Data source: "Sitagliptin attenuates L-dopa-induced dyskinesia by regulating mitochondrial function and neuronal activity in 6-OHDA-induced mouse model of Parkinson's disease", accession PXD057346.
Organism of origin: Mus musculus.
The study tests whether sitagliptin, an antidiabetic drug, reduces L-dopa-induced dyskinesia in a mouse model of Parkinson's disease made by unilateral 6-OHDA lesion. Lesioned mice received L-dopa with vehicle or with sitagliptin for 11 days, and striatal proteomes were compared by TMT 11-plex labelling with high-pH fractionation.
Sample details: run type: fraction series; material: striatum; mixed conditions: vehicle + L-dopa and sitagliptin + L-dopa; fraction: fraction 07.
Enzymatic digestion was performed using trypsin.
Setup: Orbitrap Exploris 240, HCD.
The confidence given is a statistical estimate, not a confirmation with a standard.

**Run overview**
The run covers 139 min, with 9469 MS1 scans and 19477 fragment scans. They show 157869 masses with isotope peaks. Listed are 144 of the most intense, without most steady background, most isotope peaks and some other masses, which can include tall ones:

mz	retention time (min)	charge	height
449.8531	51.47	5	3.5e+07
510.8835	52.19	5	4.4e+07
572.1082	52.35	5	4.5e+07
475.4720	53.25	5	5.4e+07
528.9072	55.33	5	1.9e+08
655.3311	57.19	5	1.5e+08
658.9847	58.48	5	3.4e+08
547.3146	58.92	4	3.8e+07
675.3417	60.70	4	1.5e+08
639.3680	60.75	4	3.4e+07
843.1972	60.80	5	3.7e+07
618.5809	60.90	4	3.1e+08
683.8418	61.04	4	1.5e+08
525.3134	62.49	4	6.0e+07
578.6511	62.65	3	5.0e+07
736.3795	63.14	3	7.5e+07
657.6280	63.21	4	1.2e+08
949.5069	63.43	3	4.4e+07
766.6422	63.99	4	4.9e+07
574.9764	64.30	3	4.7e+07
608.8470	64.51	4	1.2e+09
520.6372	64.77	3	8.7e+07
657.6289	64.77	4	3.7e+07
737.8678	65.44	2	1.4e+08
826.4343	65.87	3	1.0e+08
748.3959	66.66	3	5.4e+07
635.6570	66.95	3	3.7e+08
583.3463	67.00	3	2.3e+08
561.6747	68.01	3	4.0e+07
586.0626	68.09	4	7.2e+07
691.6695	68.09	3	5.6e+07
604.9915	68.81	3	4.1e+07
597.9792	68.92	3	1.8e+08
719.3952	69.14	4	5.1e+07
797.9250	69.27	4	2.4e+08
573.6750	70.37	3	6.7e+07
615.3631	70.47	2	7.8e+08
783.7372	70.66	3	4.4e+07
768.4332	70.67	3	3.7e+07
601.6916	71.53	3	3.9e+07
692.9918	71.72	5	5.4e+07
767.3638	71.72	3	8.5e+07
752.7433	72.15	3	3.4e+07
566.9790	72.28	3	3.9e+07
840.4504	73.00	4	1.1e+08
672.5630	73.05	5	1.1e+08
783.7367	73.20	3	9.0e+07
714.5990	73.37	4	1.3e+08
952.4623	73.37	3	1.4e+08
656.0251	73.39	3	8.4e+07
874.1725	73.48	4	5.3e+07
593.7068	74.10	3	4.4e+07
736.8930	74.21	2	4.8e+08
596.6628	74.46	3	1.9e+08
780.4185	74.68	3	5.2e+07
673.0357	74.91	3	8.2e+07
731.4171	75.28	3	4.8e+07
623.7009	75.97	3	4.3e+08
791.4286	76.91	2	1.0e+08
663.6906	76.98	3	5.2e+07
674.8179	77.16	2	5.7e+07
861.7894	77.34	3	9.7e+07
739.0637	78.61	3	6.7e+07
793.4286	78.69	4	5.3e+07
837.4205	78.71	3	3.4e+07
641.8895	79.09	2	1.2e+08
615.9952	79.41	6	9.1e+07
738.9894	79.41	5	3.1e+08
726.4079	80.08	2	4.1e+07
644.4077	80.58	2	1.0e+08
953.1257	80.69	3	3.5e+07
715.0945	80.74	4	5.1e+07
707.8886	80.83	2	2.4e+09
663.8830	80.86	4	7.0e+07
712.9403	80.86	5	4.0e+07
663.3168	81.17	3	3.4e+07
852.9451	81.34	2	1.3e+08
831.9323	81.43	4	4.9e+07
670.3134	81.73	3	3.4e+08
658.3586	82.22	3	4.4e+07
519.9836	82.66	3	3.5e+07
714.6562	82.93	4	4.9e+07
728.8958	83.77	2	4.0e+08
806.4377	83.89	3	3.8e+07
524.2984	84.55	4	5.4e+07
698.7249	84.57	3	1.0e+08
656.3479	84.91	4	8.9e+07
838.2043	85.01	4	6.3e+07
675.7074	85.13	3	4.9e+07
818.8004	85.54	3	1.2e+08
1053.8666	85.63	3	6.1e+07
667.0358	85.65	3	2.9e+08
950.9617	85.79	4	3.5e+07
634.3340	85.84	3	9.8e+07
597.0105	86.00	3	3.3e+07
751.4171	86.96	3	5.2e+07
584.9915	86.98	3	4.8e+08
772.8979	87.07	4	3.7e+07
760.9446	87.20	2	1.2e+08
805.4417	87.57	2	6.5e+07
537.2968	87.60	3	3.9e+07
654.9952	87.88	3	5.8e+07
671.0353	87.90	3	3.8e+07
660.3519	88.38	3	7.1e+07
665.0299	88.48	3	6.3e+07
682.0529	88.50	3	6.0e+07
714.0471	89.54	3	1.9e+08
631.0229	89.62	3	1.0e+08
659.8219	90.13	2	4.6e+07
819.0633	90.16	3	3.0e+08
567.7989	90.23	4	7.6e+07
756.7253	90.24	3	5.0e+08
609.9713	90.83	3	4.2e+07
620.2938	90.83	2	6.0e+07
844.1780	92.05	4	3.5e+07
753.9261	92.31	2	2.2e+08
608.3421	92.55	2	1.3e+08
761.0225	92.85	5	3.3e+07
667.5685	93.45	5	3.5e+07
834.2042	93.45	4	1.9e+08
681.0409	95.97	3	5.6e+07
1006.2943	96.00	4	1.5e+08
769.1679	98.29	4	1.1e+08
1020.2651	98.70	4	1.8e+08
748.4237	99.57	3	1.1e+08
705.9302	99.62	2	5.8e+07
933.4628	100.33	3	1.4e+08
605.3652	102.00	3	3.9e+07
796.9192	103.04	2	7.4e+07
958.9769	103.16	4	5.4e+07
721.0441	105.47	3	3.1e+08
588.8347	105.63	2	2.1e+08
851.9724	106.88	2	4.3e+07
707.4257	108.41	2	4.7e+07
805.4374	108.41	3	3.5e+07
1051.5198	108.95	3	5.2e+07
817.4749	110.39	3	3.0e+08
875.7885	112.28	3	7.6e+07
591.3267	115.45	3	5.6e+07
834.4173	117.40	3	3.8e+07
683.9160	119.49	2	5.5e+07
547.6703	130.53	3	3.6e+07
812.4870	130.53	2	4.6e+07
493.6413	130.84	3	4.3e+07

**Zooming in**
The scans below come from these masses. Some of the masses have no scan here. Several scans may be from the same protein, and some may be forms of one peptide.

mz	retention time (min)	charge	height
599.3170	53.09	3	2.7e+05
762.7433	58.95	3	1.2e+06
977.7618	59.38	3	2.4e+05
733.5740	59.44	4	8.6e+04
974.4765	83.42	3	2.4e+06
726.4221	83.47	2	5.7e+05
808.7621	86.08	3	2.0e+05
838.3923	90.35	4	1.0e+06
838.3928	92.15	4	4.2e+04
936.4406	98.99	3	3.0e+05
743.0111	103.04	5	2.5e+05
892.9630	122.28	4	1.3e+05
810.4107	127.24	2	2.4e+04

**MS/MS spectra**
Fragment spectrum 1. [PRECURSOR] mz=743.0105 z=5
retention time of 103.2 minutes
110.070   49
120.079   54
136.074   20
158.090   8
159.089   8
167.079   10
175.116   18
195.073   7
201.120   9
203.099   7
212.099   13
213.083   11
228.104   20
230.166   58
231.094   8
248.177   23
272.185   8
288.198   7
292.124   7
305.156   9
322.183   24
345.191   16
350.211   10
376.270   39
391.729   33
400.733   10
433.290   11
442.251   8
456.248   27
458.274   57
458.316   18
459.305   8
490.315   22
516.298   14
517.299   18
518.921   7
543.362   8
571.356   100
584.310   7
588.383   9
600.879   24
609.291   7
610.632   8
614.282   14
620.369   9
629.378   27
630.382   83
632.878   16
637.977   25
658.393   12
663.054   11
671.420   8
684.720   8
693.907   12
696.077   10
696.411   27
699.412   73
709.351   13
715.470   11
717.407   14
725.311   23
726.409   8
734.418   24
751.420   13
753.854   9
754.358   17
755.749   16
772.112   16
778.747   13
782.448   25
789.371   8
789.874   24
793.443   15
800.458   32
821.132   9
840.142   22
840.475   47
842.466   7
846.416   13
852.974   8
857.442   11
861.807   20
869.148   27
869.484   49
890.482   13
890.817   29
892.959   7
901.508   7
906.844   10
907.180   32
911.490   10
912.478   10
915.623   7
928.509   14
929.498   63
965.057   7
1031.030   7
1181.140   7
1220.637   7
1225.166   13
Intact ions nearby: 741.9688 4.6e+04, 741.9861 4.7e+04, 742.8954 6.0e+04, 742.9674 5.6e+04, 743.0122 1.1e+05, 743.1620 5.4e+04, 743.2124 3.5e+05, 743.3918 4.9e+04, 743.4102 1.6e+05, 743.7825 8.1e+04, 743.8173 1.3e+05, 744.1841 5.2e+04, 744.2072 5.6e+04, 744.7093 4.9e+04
Annotated peaks:
ion	m/z
y1	376.270
y4++	490.315
y7++	632.878
y13+++	717.407
y14+++	755.749
y15+++	793.443
y16+++	842.466
y18+++	890.482
b1	345.191
b2	458.274
b3	571.356
b4	699.412
b5	800.458
b6	929.498
y2-CH4SO	459.305
y4-CH4SO	915.623
y4-CH4SO++	458.316
y7-CH4SO++	600.879
y15-NH3++	1181.140
b5-H2O	782.448
b6-H2O	911.490
b6-NH3	912.478
a3	543.362
a4	671.420
a6	901.508
prec++++	928.509
internal SGF	292.124
immonium F	120.079
tag ion	230.166
y18+++ M+1	890.817
Assignment: [+229.1629]-DLLQTELSGFLDVQK[+229.1629]DADAVDK[+229.1629]VM[+15.9949]K[+229.1629], probability 0.99

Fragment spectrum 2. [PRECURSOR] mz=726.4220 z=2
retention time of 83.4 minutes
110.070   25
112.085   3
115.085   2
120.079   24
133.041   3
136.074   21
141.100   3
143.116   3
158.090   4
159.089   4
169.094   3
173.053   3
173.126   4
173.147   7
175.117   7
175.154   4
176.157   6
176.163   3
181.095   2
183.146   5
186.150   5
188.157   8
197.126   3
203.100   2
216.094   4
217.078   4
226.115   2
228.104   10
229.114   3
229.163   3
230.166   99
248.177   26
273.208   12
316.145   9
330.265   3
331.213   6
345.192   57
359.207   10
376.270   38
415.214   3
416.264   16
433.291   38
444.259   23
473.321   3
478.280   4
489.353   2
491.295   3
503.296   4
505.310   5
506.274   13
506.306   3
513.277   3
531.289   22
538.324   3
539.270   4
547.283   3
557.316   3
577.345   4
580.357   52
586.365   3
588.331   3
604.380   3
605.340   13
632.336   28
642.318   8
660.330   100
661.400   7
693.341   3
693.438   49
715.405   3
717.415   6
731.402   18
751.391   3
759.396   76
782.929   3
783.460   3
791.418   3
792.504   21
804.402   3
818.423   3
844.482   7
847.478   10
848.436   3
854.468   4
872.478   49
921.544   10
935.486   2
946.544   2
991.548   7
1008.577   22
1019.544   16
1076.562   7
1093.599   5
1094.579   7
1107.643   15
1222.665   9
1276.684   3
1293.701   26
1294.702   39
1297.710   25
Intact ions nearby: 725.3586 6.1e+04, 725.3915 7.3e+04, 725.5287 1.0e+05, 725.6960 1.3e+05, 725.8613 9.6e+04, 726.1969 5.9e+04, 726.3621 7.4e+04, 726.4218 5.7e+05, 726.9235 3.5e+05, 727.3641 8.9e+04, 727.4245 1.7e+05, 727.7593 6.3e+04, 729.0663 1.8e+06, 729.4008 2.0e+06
Annotated peaks:
ion	m/z
y1	376.270
y2	433.291
y3	580.357
y4	693.438
y5	792.504
y6	921.544
y7	1008.577
y8	1107.643
b1	345.192
b2	444.259
b3	531.289
b4	660.330
b5	759.396
b6	872.478
b7	1019.544
b8	1076.562
y7-NH3	991.548
b3-H2O	513.277
b4-H2O	642.318
b6-H2O	854.468
a2	416.264
a3	503.296
a4	632.336
a5	731.402
a6	844.482
prec-H2O++	717.415
internal SE	217.078
internal EV	229.114
internal VSE	316.145
internal VSEV	415.214
immonium F	120.079
tag ion	230.166
Assignment: [+229.1629]-DVSEVLFGK[+229.1629], probability 0.99

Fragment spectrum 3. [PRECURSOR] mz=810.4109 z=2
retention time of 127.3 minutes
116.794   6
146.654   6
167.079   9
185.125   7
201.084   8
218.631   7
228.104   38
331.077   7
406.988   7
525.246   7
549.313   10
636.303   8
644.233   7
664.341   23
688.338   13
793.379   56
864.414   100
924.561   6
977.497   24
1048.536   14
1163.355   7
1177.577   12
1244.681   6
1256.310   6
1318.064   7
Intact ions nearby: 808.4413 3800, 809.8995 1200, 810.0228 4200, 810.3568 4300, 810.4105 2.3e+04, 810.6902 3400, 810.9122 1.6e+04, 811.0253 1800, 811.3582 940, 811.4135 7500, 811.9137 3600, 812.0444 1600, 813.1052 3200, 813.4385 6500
Annotated peaks:
ion	m/z
b5	793.379
b6	864.414
b7	977.497
Assignment: [+229.1629]-GIYDDAISSFFR, probability 0.55

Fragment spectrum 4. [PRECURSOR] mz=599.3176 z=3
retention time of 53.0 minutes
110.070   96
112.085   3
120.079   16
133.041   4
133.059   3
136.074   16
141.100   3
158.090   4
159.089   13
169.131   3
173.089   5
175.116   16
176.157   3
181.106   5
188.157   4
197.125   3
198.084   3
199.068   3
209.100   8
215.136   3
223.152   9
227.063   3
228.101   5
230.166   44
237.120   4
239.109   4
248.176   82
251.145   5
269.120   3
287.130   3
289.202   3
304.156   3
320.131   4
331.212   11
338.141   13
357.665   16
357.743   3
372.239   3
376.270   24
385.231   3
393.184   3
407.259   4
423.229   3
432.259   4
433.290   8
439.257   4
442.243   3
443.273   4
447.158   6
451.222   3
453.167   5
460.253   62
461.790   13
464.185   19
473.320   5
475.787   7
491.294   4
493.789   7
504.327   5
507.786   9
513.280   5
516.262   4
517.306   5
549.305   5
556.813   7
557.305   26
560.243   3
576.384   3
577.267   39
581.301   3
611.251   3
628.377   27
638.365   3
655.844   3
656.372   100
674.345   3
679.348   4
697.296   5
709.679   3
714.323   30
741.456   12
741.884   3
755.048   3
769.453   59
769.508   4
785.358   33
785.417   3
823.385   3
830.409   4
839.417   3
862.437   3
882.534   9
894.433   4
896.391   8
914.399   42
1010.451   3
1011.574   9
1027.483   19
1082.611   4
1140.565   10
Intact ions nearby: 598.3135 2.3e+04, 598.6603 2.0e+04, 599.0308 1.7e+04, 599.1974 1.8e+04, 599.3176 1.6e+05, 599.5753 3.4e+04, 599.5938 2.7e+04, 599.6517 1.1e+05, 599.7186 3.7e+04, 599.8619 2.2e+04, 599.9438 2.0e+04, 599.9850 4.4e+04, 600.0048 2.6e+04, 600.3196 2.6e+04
Annotated peaks:
ion	m/z
y1	175.116
y2	304.156
y3	464.185
y4	577.267
y5	714.323
y5++	357.665
y6	785.358
y6++	393.184
y7	914.399
y8	1027.483
y9	1140.565
b1	331.212
b2	460.253
b3	557.305
b4	656.372
b5	769.453
b6	882.534
b7	1011.574
b8	1082.611
y1-NH3	158.090
y2-NH3	287.130
y3-NH3	447.158
y4-NH3	560.243
y5-NH3	697.296
y7-H2O	896.391
y8-NH3	1010.451
b2-H2O	442.243
b4-H2O	638.365
a2	432.259
a4	628.377
a5	741.456
internal PV-CO	169.131
internal AH-CO	181.106
internal PV	197.125
internal AH	209.100
internal HI-CO	223.152
internal HI	251.145
internal EAH-H2O	320.131
internal EAH	338.141
internal IEAH	451.222
immonium H	110.070
immonium R-NH3	112.085
immonium C(cam)	133.041
tag ion	230.166
Assignment: [+229.1629]-TEPVLIEAHIC[+57.0215]ER, probability 0.99

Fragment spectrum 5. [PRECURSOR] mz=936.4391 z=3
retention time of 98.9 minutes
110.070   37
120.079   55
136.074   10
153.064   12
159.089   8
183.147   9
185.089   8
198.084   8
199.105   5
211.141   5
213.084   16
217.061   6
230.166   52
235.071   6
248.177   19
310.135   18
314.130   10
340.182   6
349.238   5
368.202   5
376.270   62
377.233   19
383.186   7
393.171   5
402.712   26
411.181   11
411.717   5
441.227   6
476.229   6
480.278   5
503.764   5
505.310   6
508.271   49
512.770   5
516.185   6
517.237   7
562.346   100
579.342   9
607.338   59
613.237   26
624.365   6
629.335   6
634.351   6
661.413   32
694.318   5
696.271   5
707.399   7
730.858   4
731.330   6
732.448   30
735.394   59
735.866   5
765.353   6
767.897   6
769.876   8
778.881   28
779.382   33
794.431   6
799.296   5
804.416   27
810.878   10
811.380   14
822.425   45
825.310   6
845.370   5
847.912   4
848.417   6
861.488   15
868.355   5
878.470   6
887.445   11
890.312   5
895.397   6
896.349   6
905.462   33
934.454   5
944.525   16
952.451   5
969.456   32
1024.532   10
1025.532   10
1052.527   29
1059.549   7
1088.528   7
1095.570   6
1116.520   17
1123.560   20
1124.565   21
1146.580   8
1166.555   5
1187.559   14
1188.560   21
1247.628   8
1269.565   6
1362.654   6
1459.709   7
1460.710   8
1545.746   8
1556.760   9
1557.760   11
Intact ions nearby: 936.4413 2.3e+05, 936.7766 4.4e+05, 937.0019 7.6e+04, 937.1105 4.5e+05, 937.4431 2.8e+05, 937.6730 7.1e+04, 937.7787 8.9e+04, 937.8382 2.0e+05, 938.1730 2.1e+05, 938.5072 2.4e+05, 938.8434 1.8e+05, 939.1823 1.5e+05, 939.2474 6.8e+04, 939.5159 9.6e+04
Annotated peaks:
ion	m/z
y1	376.270
y2	562.346
y3	661.413
y4	732.448
y5	861.488
y12++	810.878
b1	377.233
b2	508.271
b3	607.338
b4	735.394
b5	822.425
b6	969.456
b7	1116.520
b8	1187.559
y6-CH4SO	944.525
y7-CH4SO	1059.549
y8-CH4SO	1146.580
y9-CH4SO	1247.628
y10-CH4SO	1362.654
y11-CH4SO	1459.709
y12-CH4SO	1556.760
y12-CH4SO++	778.881
b5-H2O	804.416
b6-CH4SO	905.462
b7-CH4SO	1052.527
b8-CH4SO	1123.560
a1	349.238
a2	480.278
a3	579.342
a4	707.399
a5	794.431
a7	1088.528
internal PD-CO	185.089
internal PD	213.084
internal SM[+15.9949]-H2O	217.061
internal SM[+15.9949]	235.071
internal PPD	310.135
internal PDT	314.130
internal PPDT	411.181
internal PDTSD	516.185
internal PPDTSD	613.237
immonium F	120.079
immonium W	159.089
tag ion	230.166
y12-CH4SO++ M+1	779.382
y12++ M+1	811.380
b8-CH4SO M+1	1124.565
b8 M+1	1188.560
y11-CH4SO M+1	1460.710
y12-CH4SO M+1	1557.760
Assignment: [+229.1629]-FMVQSM[+15.9949]FAPPDTSDM[+15.9949]EAVWK[+229.1629], probability 0.99

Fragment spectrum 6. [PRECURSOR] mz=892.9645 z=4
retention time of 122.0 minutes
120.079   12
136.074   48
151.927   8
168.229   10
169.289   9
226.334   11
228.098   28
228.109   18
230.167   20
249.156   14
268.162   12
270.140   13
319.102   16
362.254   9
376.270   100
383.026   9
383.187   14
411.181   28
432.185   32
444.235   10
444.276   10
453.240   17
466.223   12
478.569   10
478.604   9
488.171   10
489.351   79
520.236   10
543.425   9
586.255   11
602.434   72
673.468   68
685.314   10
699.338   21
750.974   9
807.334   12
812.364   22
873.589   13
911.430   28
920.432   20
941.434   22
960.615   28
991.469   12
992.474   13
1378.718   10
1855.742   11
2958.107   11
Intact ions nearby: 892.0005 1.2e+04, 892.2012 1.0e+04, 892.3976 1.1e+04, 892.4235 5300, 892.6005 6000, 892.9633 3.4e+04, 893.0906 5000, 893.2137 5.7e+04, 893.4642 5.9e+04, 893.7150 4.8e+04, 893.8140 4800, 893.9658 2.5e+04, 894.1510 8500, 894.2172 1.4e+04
Annotated peaks:
ion	m/z
y1	376.270
y2	489.351
y3	602.434
y4	673.468
y6	873.589
y7	960.615
b5	432.185
b7	586.255
b8	699.338
b11	941.434
internal PGL	268.162
internal GGGM[+15.9949]	319.102
internal PAVD	383.187
internal PPTD	411.181
internal PGLGQ	453.240
immonium Y	136.074
tag ion	230.167
Assignment: LGGGM[+15.9949]PGLGQGPPTDAPAVDTAEQVYISSLALLK[+229.1629], probability 0.90

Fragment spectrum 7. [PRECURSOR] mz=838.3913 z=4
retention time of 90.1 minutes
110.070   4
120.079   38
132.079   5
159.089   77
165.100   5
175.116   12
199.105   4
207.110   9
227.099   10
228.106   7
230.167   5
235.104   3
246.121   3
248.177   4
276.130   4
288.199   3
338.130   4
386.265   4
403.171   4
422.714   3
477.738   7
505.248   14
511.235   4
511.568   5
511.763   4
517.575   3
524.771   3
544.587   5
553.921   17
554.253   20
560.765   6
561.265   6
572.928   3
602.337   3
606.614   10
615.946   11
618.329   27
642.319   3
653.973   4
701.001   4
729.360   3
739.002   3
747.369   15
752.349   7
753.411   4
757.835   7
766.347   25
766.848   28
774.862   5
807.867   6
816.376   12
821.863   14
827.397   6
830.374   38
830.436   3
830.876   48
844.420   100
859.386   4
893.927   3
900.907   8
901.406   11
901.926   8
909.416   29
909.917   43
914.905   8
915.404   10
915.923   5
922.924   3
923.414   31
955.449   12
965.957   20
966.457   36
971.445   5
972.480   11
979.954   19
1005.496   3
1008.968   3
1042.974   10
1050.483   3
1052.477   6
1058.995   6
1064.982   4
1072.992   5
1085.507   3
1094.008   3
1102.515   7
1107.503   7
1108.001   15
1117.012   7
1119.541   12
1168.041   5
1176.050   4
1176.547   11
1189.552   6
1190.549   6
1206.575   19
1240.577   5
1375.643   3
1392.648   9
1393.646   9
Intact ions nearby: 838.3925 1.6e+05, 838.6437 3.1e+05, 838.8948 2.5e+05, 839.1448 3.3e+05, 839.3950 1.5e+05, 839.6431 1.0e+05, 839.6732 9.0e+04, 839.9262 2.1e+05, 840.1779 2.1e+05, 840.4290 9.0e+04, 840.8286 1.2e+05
Annotated peaks:
ion	m/z
y1	175.116
y2	288.199
y4	505.248
y5	618.329
y6	747.369
y7	844.420
y7++	422.714
y8	972.480
y9	1119.541
y10	1206.575
y11	1392.648
b1	386.265
b3	602.337
b6	1005.496
b7++	560.765
b11++	766.347
b11+++	511.235
b12++	830.374
b12+++	553.921
b13++	923.414
b13+++	615.946
b14++	979.954
b15++	1072.992
y6-H2O	729.360
y7-NH3	827.397
y8-NH3	955.449
y8-H2O++	477.738
y10-NH3	1189.552
y14-NH3++	901.926
y15-H2O++	965.957
b7-H2O	1102.515
b11-NH3++	757.835
b12-NH3++	821.863
b13-NH3++	914.905
b14-NH3++	971.445
b16-H2O++	1107.503
b16-NH3++	1108.001
internal PE-CO	199.105
internal SF-CO	207.110
internal PE	227.099
internal SF	235.104
internal FQ	276.130
immonium F	120.079
immonium W	159.089
tag ion	230.167
b11+++ M+1	511.568
b12+++ M+1	554.253
b7++ M+1	561.265
b11++ M+1	766.848
b12++ M+1	830.876
b13-NH3++ M+1	915.404
y15-H2O++ M+1	966.457
y10-NH3 M+1	1190.549
y11 M+1	1393.646
Assignment: [+229.1629]-RSEC[+57.0215]SRDQGPEQWLWSFQPELGC[+57.0215]LR, probability 0.99

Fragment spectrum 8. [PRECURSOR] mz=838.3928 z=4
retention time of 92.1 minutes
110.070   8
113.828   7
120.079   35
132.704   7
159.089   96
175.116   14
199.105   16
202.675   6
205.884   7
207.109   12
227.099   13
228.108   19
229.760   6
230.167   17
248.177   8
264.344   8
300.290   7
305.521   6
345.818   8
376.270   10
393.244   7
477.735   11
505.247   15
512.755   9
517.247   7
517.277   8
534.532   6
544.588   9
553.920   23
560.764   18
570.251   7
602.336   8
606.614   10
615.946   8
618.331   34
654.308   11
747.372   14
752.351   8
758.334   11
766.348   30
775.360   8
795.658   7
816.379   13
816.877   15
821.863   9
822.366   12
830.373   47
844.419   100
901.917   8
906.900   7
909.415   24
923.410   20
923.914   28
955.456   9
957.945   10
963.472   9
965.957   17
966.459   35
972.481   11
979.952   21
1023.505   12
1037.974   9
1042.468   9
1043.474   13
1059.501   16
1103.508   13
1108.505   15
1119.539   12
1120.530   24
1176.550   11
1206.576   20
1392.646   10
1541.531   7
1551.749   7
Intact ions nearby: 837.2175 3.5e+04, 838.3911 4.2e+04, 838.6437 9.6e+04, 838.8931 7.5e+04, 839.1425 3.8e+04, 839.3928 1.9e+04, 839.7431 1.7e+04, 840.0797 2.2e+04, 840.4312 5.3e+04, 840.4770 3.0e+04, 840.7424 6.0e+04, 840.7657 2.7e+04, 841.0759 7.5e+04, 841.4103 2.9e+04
The same precursor as scan 7, but 2 min later. Shared peaks include that scan's y4, y5, y6, y7, y8, y9, y10 and y11.
Annotated peaks:
ion	m/z
y1	175.116
y4	505.247
y5	618.331
y6	747.372
y7	844.419
y8	972.481
y9	1119.539
y10	1206.576
y11	1392.646
b3	602.336
b7	1120.530
b7++	560.764
b11++	766.348
b12++	830.373
b12+++	553.920
b13++	923.410
b13+++	615.946
b14++	979.952
y8-NH3	955.456
y8-H2O++	477.735
y14-NH3++	901.917
y15-H2O++	965.957
y17-NH3++	1043.474
b12-NH3++	821.863
internal PE-CO	199.105
internal PE	227.099
immonium F	120.079
immonium W	159.089
tag ion	230.167
b12-NH3++ M+1	822.366
b13++ M+1	923.914
y15-H2O++ M+1	966.459
Assignment: [+229.1629]-RSEC[+57.0215]SRDQGPEQWLWSFQPELGC[+57.0215]LR, probability 0.99

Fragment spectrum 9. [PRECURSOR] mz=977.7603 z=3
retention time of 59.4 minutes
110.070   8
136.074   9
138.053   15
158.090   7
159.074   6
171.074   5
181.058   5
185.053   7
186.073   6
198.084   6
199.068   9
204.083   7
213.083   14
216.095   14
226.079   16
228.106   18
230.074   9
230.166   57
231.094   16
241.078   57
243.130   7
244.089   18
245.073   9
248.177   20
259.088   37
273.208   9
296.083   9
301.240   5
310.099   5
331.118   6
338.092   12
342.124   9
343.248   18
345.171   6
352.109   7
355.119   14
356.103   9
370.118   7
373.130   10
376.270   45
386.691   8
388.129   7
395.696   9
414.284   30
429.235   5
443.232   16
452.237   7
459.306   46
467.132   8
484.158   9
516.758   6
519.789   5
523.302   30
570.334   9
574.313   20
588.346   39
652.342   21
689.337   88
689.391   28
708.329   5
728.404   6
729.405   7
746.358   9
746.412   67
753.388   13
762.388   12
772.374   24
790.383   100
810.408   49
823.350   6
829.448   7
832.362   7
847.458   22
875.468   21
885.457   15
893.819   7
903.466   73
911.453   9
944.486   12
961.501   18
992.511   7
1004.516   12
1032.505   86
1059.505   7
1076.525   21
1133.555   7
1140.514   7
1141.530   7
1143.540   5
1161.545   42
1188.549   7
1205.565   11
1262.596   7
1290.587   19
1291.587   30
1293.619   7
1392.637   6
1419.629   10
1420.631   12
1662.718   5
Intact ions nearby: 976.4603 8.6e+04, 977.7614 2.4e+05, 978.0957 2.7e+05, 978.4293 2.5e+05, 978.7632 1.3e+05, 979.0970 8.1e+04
Annotated peaks:
ion	m/z
y1	376.270
y2	523.302
y3	652.342
y4	753.388
y5	810.408
y6	911.453
y8	1140.514
b1	343.248
b2	414.284
b3	574.313
b4	689.337
b5	790.383
b6	903.466
b7	1032.505
b8	1161.545
b9	1290.587
b10	1419.629
b12	1662.718
y2-CH4SO	459.306
y3-CH4SO	588.346
y4-CH4SO	689.391
y5-CH4SO	746.412
y6-CH4SO	847.458
y7-CH4SO	961.501
y8-CH4SO	1076.525
y9-CH4SO	1205.565
b5-H2O	772.374
b6-H2O	885.457
b8-H2O	1143.540
a5	762.388
a6	875.468
a7	1004.516
a8	1133.555
a9	1262.596
internal TG	159.074
internal NT-H2O	198.084
internal TE-H2O	213.083
internal NT	216.095
internal EN-H2O	226.079
internal DN	230.074
internal TE	231.094
internal EE-H2O	241.078
internal LE	243.130
internal EN	244.089
internal ED	245.073
internal EE	259.088
internal DNT	331.118
internal EEN-H2O	355.119
internal EEE-H2O	370.118
internal EEN	373.130
internal EEE	388.129
tag ion	230.166
b9 M+1	1291.587
b10 M+1	1420.631
Assignment: [+229.1629]-LAC[+57.0215]DTLEEEENEEDNTGTEM[+15.9949]K[+229.1629], probability 0.99

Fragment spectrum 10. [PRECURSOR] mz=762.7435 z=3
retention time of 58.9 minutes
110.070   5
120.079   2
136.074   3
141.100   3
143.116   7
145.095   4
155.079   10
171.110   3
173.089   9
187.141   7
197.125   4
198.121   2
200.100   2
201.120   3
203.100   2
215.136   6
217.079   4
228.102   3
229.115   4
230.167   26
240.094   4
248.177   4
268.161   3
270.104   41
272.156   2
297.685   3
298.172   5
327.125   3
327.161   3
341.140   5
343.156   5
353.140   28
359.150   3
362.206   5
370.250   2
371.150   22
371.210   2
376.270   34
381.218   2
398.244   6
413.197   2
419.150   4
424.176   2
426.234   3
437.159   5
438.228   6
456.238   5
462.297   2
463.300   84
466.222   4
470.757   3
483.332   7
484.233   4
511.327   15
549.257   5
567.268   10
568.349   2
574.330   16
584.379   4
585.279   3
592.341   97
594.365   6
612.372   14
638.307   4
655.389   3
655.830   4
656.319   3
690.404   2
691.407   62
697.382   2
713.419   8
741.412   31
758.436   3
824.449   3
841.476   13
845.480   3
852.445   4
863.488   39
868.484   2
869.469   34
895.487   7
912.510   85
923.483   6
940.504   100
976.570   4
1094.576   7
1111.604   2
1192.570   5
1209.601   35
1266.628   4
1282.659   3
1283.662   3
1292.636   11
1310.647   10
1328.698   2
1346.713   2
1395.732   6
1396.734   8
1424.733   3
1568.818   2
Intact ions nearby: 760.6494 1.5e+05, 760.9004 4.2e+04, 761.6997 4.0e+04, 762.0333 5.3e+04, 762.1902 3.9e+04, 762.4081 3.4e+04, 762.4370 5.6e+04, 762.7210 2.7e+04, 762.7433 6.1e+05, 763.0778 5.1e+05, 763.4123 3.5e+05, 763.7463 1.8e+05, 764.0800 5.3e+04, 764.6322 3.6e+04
Annotated peaks:
ion	m/z
y1	376.270
y2	463.300
y3	592.341
y4	691.407
y6	863.488
y7	976.570
y11	1346.713
b4	398.244
b5	511.327
b6	612.372
b7	741.412
b7++	371.210
b8	869.469
b9	940.504
b9++	470.757
b11	1094.576
b12	1209.601
b13	1310.647
b13++	655.830
y3-H2O	574.330
y6-H2O	845.480
y11-H2O	1328.698
b4-NH3	381.218
b6-H2O	594.365
b6-H2O++	297.685
b7-H2O++	362.206
b8-NH3	852.445
b8-H2O++	426.234
b9-NH3	923.483
b12-NH3	1192.570
b13-H2O	1292.636
a4	370.250
a5	483.332
a6	584.379
a7	713.419
a8	841.476
a9	912.510
a13	1282.659
internal GL-CO	143.116
internal TA-CO	145.095
internal PG	155.079
internal GL	171.110
internal TA	173.089
internal LT-CO	187.141
internal LT-H2O	197.125
internal QA	200.100
internal VE-CO	201.120
internal LT	215.136
internal DT	217.079
internal VE	229.115
internal PGD	270.104
internal TAV	272.156
internal APGD	341.140
internal TEQ	359.150
internal PGDT	371.150
internal PGDTL	484.233
internal PGDTLT	585.279
tag ion	230.167
a13 M+1	1283.662
Assignment: RAGLLTEQAPGDTLTAVESK[+229.1629], probability 0.99

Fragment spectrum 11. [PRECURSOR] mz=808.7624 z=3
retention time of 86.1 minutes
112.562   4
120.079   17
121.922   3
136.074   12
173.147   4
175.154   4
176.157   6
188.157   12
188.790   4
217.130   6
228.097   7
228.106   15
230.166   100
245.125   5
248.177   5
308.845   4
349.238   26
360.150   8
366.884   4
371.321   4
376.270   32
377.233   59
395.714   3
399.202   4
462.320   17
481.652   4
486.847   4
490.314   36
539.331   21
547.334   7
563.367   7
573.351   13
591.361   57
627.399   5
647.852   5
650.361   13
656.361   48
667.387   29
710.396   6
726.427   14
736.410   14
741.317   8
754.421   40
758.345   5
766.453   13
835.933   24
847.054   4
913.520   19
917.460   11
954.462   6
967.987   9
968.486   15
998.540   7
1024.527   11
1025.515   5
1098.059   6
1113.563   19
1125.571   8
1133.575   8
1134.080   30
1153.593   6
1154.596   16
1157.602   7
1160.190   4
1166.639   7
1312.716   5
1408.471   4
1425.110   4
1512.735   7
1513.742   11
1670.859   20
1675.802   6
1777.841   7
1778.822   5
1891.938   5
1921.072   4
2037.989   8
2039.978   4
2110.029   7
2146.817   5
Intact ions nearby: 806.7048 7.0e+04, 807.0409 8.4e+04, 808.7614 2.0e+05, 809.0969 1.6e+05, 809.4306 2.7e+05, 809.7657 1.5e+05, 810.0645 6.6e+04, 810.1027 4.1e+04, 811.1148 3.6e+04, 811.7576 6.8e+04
Annotated peaks:
ion	m/z
y1	376.270
y2	539.331
y3	667.387
y4	766.453
y5	913.520
y8++	656.361
y11	1670.859
y11++	835.933
y12++	917.460
y13++	967.987
y14++	1024.527
b1	377.233
b2	490.314
b3	591.361
b4	754.421
b6	998.540
b7	1113.563
y3-NH3	650.361
y7-NH3	1166.639
y8-NH3++	647.852
b3-H2O	573.351
b4-H2O	736.410
a1	349.238
a2	462.320
a3	563.367
a4	726.427
internal PF-CO	217.130
internal PF	245.125
internal PFD	360.150
internal QNR	399.202
internal PFDQNR	758.345
immonium F	120.079
immonium Y	136.074
tag ion	230.166
y13++ M+1	968.486
Assignment: [+229.1629]-FITYPFDQNRFVQYK[+229.1629], probability 0.99

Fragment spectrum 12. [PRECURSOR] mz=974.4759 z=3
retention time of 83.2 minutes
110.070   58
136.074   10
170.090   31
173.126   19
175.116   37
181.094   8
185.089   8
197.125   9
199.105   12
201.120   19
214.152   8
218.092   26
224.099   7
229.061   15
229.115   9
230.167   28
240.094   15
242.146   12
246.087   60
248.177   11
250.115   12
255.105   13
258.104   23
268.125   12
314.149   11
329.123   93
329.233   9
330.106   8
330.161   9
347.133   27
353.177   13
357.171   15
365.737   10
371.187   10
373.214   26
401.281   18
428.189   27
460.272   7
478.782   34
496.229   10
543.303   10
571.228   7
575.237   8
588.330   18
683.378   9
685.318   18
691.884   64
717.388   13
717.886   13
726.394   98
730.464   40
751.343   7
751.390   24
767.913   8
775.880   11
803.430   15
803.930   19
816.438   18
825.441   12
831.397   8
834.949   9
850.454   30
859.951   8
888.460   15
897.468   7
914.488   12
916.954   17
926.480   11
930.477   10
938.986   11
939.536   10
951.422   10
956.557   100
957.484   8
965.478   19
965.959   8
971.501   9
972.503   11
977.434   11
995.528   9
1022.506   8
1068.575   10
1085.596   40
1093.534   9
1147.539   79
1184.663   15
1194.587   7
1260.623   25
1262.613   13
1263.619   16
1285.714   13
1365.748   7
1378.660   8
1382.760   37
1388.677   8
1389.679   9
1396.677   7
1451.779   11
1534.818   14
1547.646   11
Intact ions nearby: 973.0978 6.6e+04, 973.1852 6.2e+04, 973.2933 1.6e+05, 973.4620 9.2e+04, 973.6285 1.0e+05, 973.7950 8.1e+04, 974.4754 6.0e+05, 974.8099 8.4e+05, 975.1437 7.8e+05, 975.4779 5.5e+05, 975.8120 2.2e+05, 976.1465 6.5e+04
Annotated peaks: no ion series assigned
Assignment: no reliable match

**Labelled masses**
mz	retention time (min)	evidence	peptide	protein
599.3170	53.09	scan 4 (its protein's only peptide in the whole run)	[+229.1629]-TEPVLIEAHIC[+57.0215]ER	Tbcd (rests on one peptide)
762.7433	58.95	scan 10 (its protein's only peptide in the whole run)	RAGLLTEQAPGDTLTAVESK[+229.1629]	Vps33b (rests on one peptide)
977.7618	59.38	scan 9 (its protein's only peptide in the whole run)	[+229.1629]-LAC[+57.0215]DTLEEEENEEDNTGTEM[+15.9949]K[+229.1629]	Taf5l (rests on one peptide)
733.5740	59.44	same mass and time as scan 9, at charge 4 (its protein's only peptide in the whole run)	[+229.1629]-LAC[+57.0215]DTLEEEENEEDNTGTEM[+15.9949]K[+229.1629]	Taf5l (rests on one peptide)
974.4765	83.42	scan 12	unassigned	-
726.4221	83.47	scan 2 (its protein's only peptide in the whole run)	[+229.1629]-DVSEVLFGK[+229.1629]	Arsg (rests on one peptide)
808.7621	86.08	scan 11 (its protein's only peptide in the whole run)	[+229.1629]-FITYPFDQNRFVQYK[+229.1629]	Paf1 (rests on one peptide)
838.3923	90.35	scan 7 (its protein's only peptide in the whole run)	[+229.1629]-RSEC[+57.0215]SRDQGPEQWLWSFQPELGC[+57.0215]LR	Plxnb1 (rests on one peptide)
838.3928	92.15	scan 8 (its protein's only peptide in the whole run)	[+229.1629]-RSEC[+57.0215]SRDQGPEQWLWSFQPELGC[+57.0215]LR	Plxnb1 (rests on one peptide)
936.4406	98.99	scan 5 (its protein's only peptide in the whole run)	[+229.1629]-FMVQSM[+15.9949]FAPPDTSDM[+15.9949]EAVWK[+229.1629]	Vapb (rests on one peptide)
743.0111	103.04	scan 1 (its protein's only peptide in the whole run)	[+229.1629]-DLLQTELSGFLDVQK[+229.1629]DADAVDK[+229.1629]VM[+15.9949]K[+229.1629]	S100a1 (rests on one peptide)
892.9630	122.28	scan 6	LGGGM[+15.9949]PGLGQGPPTDAPAVDTAEQVYISSLALLK[+229.1629]	Psmd14
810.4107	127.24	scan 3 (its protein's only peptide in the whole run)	[+229.1629]-GIYDDAISSFFR (uncertain)	Tube1, if the peptide is right (rests on one peptide)